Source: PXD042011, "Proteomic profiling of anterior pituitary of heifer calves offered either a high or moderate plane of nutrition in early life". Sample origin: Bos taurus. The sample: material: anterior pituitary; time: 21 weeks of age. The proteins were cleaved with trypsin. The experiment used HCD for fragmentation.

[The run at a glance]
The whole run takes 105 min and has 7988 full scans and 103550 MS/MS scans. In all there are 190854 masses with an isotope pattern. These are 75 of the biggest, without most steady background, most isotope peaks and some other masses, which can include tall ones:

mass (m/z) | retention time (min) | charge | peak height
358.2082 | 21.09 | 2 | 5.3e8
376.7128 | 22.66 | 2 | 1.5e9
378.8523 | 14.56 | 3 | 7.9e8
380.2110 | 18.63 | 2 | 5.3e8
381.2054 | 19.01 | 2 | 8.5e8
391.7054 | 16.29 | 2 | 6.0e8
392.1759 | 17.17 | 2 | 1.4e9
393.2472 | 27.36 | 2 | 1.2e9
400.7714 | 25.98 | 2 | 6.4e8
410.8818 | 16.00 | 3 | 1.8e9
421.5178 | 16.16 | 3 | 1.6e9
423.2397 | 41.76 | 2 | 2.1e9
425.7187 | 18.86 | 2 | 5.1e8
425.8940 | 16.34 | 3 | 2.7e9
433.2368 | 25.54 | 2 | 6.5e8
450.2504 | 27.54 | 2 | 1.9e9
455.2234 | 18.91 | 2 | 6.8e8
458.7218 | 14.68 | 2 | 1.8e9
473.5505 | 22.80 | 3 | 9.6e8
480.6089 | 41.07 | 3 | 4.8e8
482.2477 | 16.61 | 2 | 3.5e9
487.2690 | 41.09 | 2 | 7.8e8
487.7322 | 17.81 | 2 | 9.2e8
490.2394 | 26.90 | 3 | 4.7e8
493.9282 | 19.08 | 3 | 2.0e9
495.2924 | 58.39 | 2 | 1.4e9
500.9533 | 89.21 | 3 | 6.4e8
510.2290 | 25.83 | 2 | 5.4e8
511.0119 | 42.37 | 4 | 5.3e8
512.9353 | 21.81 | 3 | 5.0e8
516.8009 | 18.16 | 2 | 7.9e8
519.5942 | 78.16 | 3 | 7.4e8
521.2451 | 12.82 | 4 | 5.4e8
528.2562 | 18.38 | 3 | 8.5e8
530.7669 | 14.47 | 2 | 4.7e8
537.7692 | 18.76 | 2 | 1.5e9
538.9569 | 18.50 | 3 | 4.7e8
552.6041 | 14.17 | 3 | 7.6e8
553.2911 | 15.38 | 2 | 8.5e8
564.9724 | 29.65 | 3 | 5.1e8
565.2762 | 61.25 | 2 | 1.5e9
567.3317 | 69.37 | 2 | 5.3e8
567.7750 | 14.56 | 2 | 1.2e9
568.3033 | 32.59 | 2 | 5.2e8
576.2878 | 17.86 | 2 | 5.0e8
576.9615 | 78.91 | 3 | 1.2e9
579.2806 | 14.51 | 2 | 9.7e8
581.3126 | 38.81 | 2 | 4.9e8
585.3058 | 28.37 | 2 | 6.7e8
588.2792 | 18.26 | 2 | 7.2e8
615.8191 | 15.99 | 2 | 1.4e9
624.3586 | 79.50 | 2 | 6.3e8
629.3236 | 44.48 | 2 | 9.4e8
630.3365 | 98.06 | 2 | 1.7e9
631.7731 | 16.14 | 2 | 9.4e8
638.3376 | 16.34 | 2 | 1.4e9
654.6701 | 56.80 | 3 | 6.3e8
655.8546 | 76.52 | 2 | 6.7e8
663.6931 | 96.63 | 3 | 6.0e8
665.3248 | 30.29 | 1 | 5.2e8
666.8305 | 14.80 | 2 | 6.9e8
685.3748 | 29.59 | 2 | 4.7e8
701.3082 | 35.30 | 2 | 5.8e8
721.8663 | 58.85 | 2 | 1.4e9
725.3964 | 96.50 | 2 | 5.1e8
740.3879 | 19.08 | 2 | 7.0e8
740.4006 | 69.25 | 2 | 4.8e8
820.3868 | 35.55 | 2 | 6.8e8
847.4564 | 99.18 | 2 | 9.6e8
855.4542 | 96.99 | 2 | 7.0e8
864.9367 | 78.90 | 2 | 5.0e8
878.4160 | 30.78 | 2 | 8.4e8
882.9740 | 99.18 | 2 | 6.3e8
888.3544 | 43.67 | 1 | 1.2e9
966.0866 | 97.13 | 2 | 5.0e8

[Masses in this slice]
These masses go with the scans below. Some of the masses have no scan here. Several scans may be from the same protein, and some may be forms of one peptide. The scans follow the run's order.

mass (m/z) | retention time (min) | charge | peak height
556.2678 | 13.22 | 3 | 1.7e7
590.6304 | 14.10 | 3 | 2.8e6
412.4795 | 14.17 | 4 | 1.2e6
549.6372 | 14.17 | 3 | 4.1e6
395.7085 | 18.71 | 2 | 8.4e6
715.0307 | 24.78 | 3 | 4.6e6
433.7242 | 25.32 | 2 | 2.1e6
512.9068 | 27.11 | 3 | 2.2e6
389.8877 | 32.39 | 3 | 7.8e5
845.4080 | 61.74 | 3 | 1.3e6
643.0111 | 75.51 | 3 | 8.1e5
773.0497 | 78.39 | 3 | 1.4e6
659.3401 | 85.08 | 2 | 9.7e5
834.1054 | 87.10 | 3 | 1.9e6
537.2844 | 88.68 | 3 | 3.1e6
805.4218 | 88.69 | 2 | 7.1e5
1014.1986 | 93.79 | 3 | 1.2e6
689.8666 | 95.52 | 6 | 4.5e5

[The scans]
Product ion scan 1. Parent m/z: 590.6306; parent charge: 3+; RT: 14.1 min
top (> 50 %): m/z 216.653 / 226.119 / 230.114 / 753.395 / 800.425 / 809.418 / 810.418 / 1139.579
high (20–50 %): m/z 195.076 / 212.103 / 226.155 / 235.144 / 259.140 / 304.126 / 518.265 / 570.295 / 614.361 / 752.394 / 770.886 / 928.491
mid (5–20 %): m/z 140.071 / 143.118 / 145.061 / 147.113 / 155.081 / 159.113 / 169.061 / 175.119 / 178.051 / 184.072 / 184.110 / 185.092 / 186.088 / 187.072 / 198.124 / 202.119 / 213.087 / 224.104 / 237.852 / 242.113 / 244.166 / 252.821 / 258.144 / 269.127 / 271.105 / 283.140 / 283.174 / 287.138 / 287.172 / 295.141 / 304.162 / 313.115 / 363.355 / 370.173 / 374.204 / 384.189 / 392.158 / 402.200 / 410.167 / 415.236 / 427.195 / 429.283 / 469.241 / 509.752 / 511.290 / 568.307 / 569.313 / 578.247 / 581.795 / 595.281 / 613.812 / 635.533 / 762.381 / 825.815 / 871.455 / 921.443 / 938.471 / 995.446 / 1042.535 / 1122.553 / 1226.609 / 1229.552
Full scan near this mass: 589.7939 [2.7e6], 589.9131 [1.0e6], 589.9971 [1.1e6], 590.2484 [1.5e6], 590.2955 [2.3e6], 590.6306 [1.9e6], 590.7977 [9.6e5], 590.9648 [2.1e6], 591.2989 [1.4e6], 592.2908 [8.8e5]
Rank 1: TQGSGLSPNGAGEGQGPKK, probability 0.95
Ions assigned: 147.113 y1 | 429.283 y4 | 614.361 y6 | 800.425 y8 | 871.455 y9 | 928.491 y10 | 1042.535 y11 | 1139.579 y12 | 570.295 y12(2+) | 1226.609 y13 | 613.812 y13(2+) | 770.886 y17(2+) | 230.114 b2 | 287.138 b3 | 1122.553 y12-17 | 762.381 y17-17(2+) | 212.103 b2-18 | 213.087 b2-17 | 269.127 b3-18 | 202.119 a2 | 259.140 a3 | 186.088 int(GAG) | 258.144 int(SGL) | 283.140 int(QGP) | 283.174 int(GPK)

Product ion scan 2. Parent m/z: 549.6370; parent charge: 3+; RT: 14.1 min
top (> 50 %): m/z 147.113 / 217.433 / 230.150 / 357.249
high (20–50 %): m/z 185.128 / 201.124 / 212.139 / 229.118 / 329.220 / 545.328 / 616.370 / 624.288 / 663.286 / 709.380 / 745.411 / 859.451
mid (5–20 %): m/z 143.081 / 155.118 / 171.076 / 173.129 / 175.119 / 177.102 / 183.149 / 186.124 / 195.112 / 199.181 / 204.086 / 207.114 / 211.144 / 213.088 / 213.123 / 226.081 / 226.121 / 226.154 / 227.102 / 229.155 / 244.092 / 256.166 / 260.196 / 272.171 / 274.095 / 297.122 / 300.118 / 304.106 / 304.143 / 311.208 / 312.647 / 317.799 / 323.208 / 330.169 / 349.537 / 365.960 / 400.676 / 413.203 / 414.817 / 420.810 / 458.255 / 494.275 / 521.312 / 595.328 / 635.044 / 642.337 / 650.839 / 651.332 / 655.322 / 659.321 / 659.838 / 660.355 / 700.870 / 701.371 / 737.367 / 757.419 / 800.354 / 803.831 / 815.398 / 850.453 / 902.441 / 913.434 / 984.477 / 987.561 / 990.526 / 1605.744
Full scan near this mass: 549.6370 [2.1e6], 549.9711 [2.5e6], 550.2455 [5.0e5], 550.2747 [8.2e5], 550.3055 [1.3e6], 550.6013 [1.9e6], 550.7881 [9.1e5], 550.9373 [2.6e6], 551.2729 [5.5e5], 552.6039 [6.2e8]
Rank 1: TKVETTKNEASTPLK, probability 0.99
Ions assigned: 147.113 y1 | 260.196 y2 | 357.249 y3 | 545.328 y5 | 616.370 y6 | 745.411 y7 | 859.451 y8 | 987.561 y9 | 494.275 y9(2+) | 595.328 y11(2+) | 659.838 y12(2+) | 709.380 y13(2+) | 230.150 b2 | 329.220 b3 | 458.255 b4 | 660.355 b6 | 650.839 y12-18(2+) | 651.332 y12-17(2+) | 700.870 y13-17(2+) | 212.139 b2-18 | 213.123 b2-17 | 311.208 b3-18 | 642.337 b6-18 | 183.149 int(PL-28) | 201.124 int(VE-28) | 211.144 int(PL) | 226.081 int(NE-18) | 229.118 int(VE) | 244.092 int(NE) | 701.371 y13-17(2+) isotope

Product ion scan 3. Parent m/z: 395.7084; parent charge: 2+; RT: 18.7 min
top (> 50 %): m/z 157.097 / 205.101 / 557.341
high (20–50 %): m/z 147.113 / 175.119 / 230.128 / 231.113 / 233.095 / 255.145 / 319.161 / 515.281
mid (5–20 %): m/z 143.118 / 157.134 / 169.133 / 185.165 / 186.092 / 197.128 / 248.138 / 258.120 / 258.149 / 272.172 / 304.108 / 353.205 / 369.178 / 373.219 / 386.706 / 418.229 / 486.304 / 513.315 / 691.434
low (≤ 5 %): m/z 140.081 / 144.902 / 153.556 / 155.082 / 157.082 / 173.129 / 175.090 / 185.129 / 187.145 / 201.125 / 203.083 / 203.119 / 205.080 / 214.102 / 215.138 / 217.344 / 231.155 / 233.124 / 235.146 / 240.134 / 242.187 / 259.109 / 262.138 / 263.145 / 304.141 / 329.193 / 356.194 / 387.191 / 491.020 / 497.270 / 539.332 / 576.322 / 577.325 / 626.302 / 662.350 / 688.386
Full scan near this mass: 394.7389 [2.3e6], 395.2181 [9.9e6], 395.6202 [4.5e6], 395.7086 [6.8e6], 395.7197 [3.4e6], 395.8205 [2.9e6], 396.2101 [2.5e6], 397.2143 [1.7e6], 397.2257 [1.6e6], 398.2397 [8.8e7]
Rank 1: QFPVGDK, probability 0.99
Ions assigned: 147.113 y1 | 262.138 y2 | 319.161 y3 | 418.229 y4 | 515.281 y5 | 662.350 y6 | 497.270 y5-18 | 258.120 b2-18 | 259.109 b2-17 | 248.138 a2 | 386.706 parent-18(2+) | 387.191 parent-17(2+) | 369.178 int(PVGD)

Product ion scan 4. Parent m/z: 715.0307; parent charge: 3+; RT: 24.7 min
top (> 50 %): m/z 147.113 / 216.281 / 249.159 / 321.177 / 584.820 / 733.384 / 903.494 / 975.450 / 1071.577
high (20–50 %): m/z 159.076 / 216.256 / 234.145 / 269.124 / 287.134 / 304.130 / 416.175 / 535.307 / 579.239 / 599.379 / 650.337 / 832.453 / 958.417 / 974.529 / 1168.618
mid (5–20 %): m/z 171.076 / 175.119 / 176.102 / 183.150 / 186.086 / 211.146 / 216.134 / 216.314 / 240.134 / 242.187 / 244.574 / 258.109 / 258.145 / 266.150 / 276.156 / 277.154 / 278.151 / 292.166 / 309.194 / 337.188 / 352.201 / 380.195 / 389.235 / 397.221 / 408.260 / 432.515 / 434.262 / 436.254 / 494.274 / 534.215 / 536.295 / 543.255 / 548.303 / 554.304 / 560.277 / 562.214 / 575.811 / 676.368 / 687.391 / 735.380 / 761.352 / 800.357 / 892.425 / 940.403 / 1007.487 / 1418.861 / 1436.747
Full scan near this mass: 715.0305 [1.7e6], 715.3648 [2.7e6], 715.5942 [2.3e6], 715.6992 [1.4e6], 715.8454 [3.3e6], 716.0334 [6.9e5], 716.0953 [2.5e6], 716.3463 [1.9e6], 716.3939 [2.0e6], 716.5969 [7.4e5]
Rank 1: TGQEYKPGNPPAAVGQNISSK, probability 0.99
Ions assigned: 147.113 y1 | 234.145 y2 | 321.177 y3 | 434.262 y4 | 548.303 y5 | 676.368 y6 | 733.384 y7 | 832.453 y8 | 903.494 y9 | 974.529 y10 | 1071.577 y11 | 536.295 y11(2+) | 1168.618 y12 | 584.820 y12(2+) | 1436.747 y15 | 159.076 b2 | 287.134 b3 | 416.175 b4 | 579.239 b5 | 975.450 b9 | 216.134 y2-18 | 575.811 y12-18(2+) | 269.124 b3-18 | 562.214 b5-17 | 958.417 b9-17 | 186.086 int(GQ) | 240.134 int(PAA) | 258.109 int(QE) | 266.150 int(PPA) | 292.166 int(YK) | 337.188 int(PPAA) | 380.195 int(NPPA) | 397.221 int(KPGN) | 436.254 int(PPAAV)

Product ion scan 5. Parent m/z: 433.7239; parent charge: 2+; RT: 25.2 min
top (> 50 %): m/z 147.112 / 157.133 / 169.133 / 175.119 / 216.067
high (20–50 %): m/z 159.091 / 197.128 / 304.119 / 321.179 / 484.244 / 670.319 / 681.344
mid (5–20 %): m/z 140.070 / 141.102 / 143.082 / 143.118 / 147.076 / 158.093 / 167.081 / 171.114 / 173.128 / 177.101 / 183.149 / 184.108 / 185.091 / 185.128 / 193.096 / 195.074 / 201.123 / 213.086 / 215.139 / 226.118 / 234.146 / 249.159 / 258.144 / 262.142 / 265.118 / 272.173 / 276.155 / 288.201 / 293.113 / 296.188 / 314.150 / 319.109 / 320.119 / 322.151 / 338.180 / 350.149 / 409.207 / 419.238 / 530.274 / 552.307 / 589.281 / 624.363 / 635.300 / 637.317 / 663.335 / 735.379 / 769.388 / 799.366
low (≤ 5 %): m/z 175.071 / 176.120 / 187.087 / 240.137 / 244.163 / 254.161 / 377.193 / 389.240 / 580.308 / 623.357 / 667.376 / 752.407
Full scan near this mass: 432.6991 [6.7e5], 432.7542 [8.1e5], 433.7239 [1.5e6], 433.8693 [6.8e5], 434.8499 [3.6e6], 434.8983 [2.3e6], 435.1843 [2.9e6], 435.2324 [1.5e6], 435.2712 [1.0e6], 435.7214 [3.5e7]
Rank 1: PVWYSSK, probability 0.99
Ions assigned: 147.112 y1 | 234.146 y2 | 321.179 y3 | 484.244 y4 | 670.319 y5 | 769.388 y6 | 197.128 b2 | 169.133 a2 | 159.091 Imm-W

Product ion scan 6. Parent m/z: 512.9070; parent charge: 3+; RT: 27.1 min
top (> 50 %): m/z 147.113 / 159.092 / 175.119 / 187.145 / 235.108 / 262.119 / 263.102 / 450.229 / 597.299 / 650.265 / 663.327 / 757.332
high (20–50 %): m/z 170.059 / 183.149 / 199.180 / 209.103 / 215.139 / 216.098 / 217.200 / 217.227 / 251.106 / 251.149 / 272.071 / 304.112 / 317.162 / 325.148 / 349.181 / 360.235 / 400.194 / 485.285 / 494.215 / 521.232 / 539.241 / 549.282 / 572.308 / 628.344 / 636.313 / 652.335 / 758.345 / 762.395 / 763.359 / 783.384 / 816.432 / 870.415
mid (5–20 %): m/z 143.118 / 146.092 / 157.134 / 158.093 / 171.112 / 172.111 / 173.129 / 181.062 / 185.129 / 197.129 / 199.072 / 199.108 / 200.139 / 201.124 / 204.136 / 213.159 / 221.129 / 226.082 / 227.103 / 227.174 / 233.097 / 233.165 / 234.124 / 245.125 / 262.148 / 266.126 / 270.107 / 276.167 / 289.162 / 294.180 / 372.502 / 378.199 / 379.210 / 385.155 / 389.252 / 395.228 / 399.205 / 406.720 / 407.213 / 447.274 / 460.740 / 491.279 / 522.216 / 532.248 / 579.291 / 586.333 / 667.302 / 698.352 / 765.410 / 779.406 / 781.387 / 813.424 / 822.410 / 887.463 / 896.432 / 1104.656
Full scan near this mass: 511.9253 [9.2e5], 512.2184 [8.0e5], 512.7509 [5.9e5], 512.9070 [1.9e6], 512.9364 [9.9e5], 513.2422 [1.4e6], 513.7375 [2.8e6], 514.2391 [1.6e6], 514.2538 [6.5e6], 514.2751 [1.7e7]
Rank 1: QC(+57.02)LHQIC(+57.02)FTSSR, probability 0.99
Ions assigned: 175.119 y1 | 262.148 y2 | 349.181 y3 | 450.229 y4 | 597.299 y5 | 757.332 y6 | 870.415 y7 | 539.241 b4 | 667.302 b5 | 158.093 y1-17 | 245.125 y2-17 | 579.291 y5-18 | 272.071 b2-17 | 385.155 b3-17 | 521.232 b4-18 | 522.216 b4-17 | 650.265 b5-17 | 325.148 b5-18(2+) | 763.359 b6-17 | 379.210 int(LHQ)
Likely interfering peptide: ENFSC(+57.02)LTR/2 at m/z 513.74, with 276.167 y2 | 389.252 y3 | 549.282 y4 | 636.313 y5 | 783.384 y6

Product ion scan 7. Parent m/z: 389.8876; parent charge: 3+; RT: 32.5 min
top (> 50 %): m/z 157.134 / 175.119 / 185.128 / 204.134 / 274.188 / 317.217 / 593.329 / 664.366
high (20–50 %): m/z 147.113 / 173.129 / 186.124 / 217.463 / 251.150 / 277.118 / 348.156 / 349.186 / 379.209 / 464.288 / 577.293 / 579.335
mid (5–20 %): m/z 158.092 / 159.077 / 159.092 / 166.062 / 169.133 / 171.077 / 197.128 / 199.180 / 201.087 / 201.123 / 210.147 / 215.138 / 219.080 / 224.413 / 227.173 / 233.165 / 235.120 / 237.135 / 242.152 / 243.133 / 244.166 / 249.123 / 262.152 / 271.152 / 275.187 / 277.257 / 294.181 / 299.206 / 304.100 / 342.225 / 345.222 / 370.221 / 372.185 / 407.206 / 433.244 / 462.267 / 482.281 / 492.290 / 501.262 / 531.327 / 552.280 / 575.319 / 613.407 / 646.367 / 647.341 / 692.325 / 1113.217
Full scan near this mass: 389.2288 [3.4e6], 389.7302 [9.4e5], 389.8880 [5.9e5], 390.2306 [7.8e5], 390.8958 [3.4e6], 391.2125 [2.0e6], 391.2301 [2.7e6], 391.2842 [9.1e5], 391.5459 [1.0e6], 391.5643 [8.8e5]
Rank 1: LHQLVDLSSR, probability 0.90
Ions assigned: 175.119 y1 | 262.152 y2 | 349.186 y3 | 462.267 y4 | 577.293 y5 | 251.150 b2 | 379.209 b3 | 492.290 b4 | 158.092 y1-17

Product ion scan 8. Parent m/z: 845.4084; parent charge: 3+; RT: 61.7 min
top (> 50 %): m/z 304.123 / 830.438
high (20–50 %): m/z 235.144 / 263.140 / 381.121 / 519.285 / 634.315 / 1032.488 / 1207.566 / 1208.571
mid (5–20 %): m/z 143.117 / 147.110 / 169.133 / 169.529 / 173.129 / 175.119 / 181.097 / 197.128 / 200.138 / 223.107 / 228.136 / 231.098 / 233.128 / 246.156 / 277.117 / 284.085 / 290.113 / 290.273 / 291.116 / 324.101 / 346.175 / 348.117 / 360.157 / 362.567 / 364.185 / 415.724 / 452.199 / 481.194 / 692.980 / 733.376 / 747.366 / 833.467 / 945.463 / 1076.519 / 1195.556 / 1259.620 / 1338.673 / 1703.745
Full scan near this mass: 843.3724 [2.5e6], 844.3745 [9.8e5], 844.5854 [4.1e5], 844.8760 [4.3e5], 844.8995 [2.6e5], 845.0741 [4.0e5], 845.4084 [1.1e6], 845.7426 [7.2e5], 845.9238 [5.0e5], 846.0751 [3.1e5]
Rank 1: VYTVEKIDNFEYSDPVDGSISR as its M+1 isotope, probability 0.99
Ions assigned: 175.119 y1 | 519.285 y5 | 634.315 y6 | 733.376 y7 | 830.438 y8 | 415.724 y8(2+) | 945.463 y9 | 1032.488 y10 | 1195.556 y11 | 263.140 b2 | 364.185 b3 | 833.467 b7 | 1338.673 b11 | 1076.519 y19-18(2+) | 1208.571 y21-18(2+) | 346.175 b3-18 | 235.144 a2 | 169.133 int(PV-28) | 197.128 int(PV) | 277.117 int(FE)

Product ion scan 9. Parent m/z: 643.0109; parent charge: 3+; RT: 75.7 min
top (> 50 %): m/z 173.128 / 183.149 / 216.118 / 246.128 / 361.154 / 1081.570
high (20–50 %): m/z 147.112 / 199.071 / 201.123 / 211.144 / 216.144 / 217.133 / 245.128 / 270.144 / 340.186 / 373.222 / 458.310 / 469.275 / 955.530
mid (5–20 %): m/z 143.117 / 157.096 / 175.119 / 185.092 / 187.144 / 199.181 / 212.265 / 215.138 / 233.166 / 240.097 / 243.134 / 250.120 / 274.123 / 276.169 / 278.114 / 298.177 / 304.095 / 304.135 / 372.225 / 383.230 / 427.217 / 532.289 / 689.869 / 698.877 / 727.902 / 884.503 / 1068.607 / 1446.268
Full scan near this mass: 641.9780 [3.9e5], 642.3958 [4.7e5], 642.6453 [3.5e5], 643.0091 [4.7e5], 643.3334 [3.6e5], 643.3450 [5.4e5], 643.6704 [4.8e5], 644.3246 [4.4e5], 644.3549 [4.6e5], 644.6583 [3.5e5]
Rank 1: SLC(+57.02)IPFKPLC(+57.02)ELPPGAK, probability 0.90
Ions assigned: 147.112 y1 | 372.225 y4 | 469.275 y5 | 1081.570 y10 | 201.123 b2 | 361.154 b3 | 427.217 y8-18(2+) | 532.289 y10-18(2+) | 173.128 a2 | 340.186 int(ELP) | 373.222 int(PFK)

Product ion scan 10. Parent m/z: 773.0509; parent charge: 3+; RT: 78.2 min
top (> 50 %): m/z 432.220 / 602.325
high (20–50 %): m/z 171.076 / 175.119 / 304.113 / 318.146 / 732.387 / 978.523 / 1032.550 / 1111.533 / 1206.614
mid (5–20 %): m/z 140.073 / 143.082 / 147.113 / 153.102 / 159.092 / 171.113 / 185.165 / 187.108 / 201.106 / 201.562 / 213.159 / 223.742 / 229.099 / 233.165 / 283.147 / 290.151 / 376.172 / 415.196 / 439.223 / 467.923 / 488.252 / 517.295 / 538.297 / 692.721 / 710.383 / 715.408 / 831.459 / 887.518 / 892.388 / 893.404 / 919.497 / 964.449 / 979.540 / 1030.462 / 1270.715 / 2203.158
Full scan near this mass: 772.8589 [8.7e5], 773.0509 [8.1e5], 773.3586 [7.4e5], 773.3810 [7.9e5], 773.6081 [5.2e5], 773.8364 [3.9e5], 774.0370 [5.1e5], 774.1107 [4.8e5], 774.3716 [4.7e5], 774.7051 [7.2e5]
Rank 1: KLGVENC(+57.02)YFPMFVSQGALEK, probability 0.90
Ions assigned: 147.113 y1 | 517.295 y5 | 732.387 y7 | 831.459 y8 | 978.523 y9 | 1206.614 y11 | 964.449 b8 | 1111.533 b9

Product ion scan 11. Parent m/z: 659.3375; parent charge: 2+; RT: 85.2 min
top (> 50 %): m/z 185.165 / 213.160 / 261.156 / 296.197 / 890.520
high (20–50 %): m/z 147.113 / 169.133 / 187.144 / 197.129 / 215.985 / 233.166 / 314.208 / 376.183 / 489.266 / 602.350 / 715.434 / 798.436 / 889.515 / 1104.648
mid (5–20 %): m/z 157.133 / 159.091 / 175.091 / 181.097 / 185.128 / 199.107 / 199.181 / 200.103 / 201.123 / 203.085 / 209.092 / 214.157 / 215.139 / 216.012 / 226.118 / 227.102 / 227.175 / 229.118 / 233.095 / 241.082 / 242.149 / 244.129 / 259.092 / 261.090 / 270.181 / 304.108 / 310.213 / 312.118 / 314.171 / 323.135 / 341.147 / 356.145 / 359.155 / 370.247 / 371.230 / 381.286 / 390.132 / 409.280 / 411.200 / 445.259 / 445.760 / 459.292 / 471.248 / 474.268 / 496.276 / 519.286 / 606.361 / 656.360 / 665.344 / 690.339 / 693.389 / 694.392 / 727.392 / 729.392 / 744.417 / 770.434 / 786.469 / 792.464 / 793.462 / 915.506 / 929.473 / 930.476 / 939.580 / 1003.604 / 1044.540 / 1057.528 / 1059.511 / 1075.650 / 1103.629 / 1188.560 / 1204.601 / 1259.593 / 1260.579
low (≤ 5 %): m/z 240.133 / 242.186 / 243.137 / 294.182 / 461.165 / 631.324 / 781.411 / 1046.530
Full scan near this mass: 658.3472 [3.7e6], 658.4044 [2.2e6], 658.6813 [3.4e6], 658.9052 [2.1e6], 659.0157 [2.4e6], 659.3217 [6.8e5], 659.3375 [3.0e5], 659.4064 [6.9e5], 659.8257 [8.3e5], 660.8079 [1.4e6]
Rank 1: IFGEDFITTFK, probability 0.90
Ions assigned: 147.113 y1 | 294.182 y2 | 496.276 y4 | 1057.528 y9 | 1204.601 y10 | 261.156 b2 | 233.166 a2
Likely interfering peptide: KIEDLGAAMEEALILDNK/3 at m/z 658.35, with 242.186 b2 | 371.230 b3 | 376.183 y3 | 489.266 y4 | 602.350 y5 | 656.360 b6 | 715.434 y6 | 786.469 y7 | 798.436 b8 | 929.473 b9

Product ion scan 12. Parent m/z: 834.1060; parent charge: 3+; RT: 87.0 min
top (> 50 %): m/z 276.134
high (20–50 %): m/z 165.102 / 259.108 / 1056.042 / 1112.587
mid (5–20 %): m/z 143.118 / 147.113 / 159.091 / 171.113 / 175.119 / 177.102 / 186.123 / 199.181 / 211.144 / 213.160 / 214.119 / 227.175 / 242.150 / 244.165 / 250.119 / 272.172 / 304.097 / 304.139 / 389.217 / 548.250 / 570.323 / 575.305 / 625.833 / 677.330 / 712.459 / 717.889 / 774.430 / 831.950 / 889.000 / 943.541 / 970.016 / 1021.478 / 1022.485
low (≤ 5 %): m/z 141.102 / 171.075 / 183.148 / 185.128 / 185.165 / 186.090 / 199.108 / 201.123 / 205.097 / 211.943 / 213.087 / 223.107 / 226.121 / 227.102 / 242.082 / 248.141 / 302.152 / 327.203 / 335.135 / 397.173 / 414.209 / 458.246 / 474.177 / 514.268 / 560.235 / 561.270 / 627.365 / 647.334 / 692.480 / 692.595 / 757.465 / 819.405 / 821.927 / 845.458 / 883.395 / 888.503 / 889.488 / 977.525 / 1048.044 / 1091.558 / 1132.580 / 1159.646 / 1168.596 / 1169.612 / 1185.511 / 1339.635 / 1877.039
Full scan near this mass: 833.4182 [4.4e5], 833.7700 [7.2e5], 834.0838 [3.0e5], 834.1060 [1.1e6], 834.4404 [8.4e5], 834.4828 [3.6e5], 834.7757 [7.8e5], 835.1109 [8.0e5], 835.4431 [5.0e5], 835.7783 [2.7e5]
Rank 1: FQIGDYLDIAITPPNRAPPTSGR as its M+1 isotope, probability 0.90
Ions assigned: 175.119 y1 | 575.305 y11(2+) | 625.833 y12(2+) | 717.889 y14(2+) | 774.430 y15(2+) | 831.950 y16(2+) | 888.503 y17(2+) | 970.016 y18(2+) | 1056.042 y20(2+) | 1112.587 y21(2+) | 276.134 b2 | 389.217 b3 | 561.270 b5 | 1132.580 y11-17 | 259.108 b2-17 | 819.405 b7-18 | 248.141 a2 | 143.118 int(IG-28) | 171.113 int(IG) | 185.128 int(IA) | 199.108 int(TP) | 242.150 int(QI) | 889.000 y17(2+) isotope

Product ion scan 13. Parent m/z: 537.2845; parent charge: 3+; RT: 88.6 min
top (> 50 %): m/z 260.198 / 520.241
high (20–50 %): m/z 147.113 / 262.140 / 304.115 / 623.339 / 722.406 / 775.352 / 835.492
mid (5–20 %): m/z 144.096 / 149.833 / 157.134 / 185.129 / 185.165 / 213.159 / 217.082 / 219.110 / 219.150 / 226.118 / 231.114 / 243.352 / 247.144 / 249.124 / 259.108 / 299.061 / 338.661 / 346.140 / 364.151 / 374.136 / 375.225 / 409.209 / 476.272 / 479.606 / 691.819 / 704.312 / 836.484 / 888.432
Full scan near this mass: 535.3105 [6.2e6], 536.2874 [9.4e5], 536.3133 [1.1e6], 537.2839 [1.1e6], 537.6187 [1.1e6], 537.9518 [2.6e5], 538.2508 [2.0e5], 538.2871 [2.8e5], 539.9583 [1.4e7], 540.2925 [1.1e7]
Rank 1: GTHFNFAIVFTDLK, probability 0.99
Ions assigned: 147.113 y1 | 260.198 y2 | 375.225 y3 | 476.272 y4 | 623.339 y5 | 722.406 y6 | 835.492 y7 | 704.312 b6 | 775.352 b7 | 888.432 b8 | 346.140 int(FTD-18) | 364.151 int(FTD)

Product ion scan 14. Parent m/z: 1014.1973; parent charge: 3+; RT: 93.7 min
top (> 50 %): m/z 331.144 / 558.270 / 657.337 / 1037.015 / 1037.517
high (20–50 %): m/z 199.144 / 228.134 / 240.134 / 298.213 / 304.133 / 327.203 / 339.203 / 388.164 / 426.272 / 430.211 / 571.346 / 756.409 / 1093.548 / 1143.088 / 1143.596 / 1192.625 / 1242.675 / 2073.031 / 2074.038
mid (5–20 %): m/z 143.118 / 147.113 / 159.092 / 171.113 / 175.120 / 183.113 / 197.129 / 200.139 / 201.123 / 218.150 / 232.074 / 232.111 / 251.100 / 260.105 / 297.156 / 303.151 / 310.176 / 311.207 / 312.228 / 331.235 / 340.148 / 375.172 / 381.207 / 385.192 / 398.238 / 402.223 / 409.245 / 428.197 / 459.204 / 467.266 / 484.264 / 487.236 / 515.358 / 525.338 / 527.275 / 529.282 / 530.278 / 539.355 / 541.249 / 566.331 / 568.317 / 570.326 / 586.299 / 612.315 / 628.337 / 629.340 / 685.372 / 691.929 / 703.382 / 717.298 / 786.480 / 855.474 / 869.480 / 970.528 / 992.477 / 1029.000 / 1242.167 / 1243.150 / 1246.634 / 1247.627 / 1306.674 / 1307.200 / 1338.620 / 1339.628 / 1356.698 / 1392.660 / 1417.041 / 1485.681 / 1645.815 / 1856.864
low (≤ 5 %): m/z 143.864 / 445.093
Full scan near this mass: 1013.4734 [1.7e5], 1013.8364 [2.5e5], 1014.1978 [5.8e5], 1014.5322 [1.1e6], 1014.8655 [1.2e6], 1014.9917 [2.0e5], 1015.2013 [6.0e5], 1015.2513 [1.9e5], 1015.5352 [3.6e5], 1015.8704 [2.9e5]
Rank 1: VAC(+57.02)VQVVVIPC(+57.02)GITNALSEEDRDALLAK, probability 0.99
Ions assigned: 147.113 y1 | 218.150 y2 | 331.235 y3 | 515.358 y5 | 786.480 y7 | 1246.634 y11 | 1645.815 y15 | 2073.031 y19 | 1037.015 y19(2+) | 1093.548 y20(2+) | 1143.088 y21(2+) | 1192.625 y22(2+) | 1242.167 y23(2+) | 171.113 b2 | 331.144 b3 | 430.211 b4 | 558.270 b5 | 657.337 b6 | 756.409 b7 | 855.474 b8 | 200.139 y2-18 | 201.123 y2-17 | 541.249 b5-17 | 143.118 a2 | 303.151 a3 | 530.278 a5 | 629.340 a6 | 298.213 int(VVV) | 312.228 int(VVI) | 327.203 int(VQV) | 388.164 int(C(+57.02)VQ) | 426.272 int(VQVV) | 428.197 int(IPC(+57.02)G) | 459.204 int(AC(+57.02)VQ) | 487.236 int(C(+57.02)VQV) | 1037.517 y19(2+) isotope | 1143.596 y21(2+) isotope | 1242.675 y23(2+) isotope | 1247.627 y11 isotope | 2074.038 y19 isotope

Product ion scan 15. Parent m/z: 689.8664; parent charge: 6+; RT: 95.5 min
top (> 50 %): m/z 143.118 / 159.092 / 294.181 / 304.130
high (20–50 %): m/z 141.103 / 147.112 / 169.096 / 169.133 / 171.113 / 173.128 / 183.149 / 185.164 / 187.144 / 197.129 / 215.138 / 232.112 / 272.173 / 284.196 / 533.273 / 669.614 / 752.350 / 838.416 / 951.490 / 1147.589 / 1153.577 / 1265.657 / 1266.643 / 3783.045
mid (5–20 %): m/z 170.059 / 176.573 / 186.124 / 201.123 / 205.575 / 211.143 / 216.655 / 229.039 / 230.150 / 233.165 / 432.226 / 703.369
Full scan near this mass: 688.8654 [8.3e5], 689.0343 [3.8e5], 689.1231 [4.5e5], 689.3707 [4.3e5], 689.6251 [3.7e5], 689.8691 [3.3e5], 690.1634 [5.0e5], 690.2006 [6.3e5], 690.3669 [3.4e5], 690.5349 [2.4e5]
Rank 1: ITWLAETEHALPVPAIC(+57.02)VTYEHLITKPVLGKDEDFK, probability 0.60
Ions assigned: 147.112 y1 | 294.181 y2 | 951.490 y8 | 1147.589 y10 | 215.138 b2 | 1265.657 b11 | 1266.643 b22(2+) | 197.129 b2-18 | 187.144 a2 | 159.092 Imm-W

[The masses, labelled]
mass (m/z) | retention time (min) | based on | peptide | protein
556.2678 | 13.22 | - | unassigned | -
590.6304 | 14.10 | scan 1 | TQGSGLSPNGAGEGQGPKK | EPRS1
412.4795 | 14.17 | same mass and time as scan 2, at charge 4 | TKVETTKNEASTPLK | EPRS1
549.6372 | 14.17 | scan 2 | TKVETTKNEASTPLK | EPRS1
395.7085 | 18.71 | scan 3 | QFPVGDK | PGM1
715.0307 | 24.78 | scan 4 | TGQEYKPGNPPAAVGQNISSK | EPRS1
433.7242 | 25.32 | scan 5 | PVWYSSK | EPRS1
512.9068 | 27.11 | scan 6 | QC(+57.02)LHQIC(+57.02)FTSSR | MFAP5
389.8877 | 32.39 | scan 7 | LHQLVDLSSR | HSPA12B
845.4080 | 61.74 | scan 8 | VYTVEKIDNFEYSDPVDGSISR as its M+1 isotope | PGM1
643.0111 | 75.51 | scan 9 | SLC(+57.02)IPFKPLC(+57.02)ELPPGAK | EPRS1
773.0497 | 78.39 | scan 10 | KLGVENC(+57.02)YFPMFVSQGALEK | EPRS1
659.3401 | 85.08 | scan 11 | IFGEDFITTFK | HSPA12B
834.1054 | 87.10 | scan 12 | FQIGDYLDIAITPPNRAPPTSGR as its M+1 isotope | SAP18
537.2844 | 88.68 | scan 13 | GTHFNFAIVFTDLK | SAP18
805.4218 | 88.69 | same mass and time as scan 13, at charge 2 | GTHFNFAIVFTDLK | SAP18
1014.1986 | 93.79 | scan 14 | VAC(+57.02)VQVVVIPC(+57.02)GITNALSEEDRDALLAK | EPRS1
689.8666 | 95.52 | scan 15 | ITWLAETEHALPVPAIC(+57.02)VTYEHLITKPVLGKDEDFK (uncertain) | EPRS1, if the peptide is right

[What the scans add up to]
- Scans 1, 2, 4, 5, 9, 10 and 14: 7 peptides of Bifunctional glutamate/proline--tRNA ligase (EPRS1, A0AAA9TMZ2). These scans cover residues 550-556, 726-740, 801-821, 998-1016, 1076-1095, 1305-1332 and 1484-1500 of its 1518 residues. Scan 15 may belong here too.
- Scans 3 and 8: 2 peptides of Phosphoglucomutase-1 (PGM1, Q08DP0). These scans cover residues 458-486 of its 562 residues.
- Scans 7 and 11: 2 peptides of Heat shock protein family A (Hsp70) member 12B (HSPA12B, A0A3Q1MFK9). These scans cover residues 255-264 and 367-377 of its 685 residues.
- Scans 12 and 13: 2 peptides of Histone deacetylase complex subunit SAP18 (SAP18, Q3T022). These scans cover residues 84-97 and 127-149 of its 153 residues.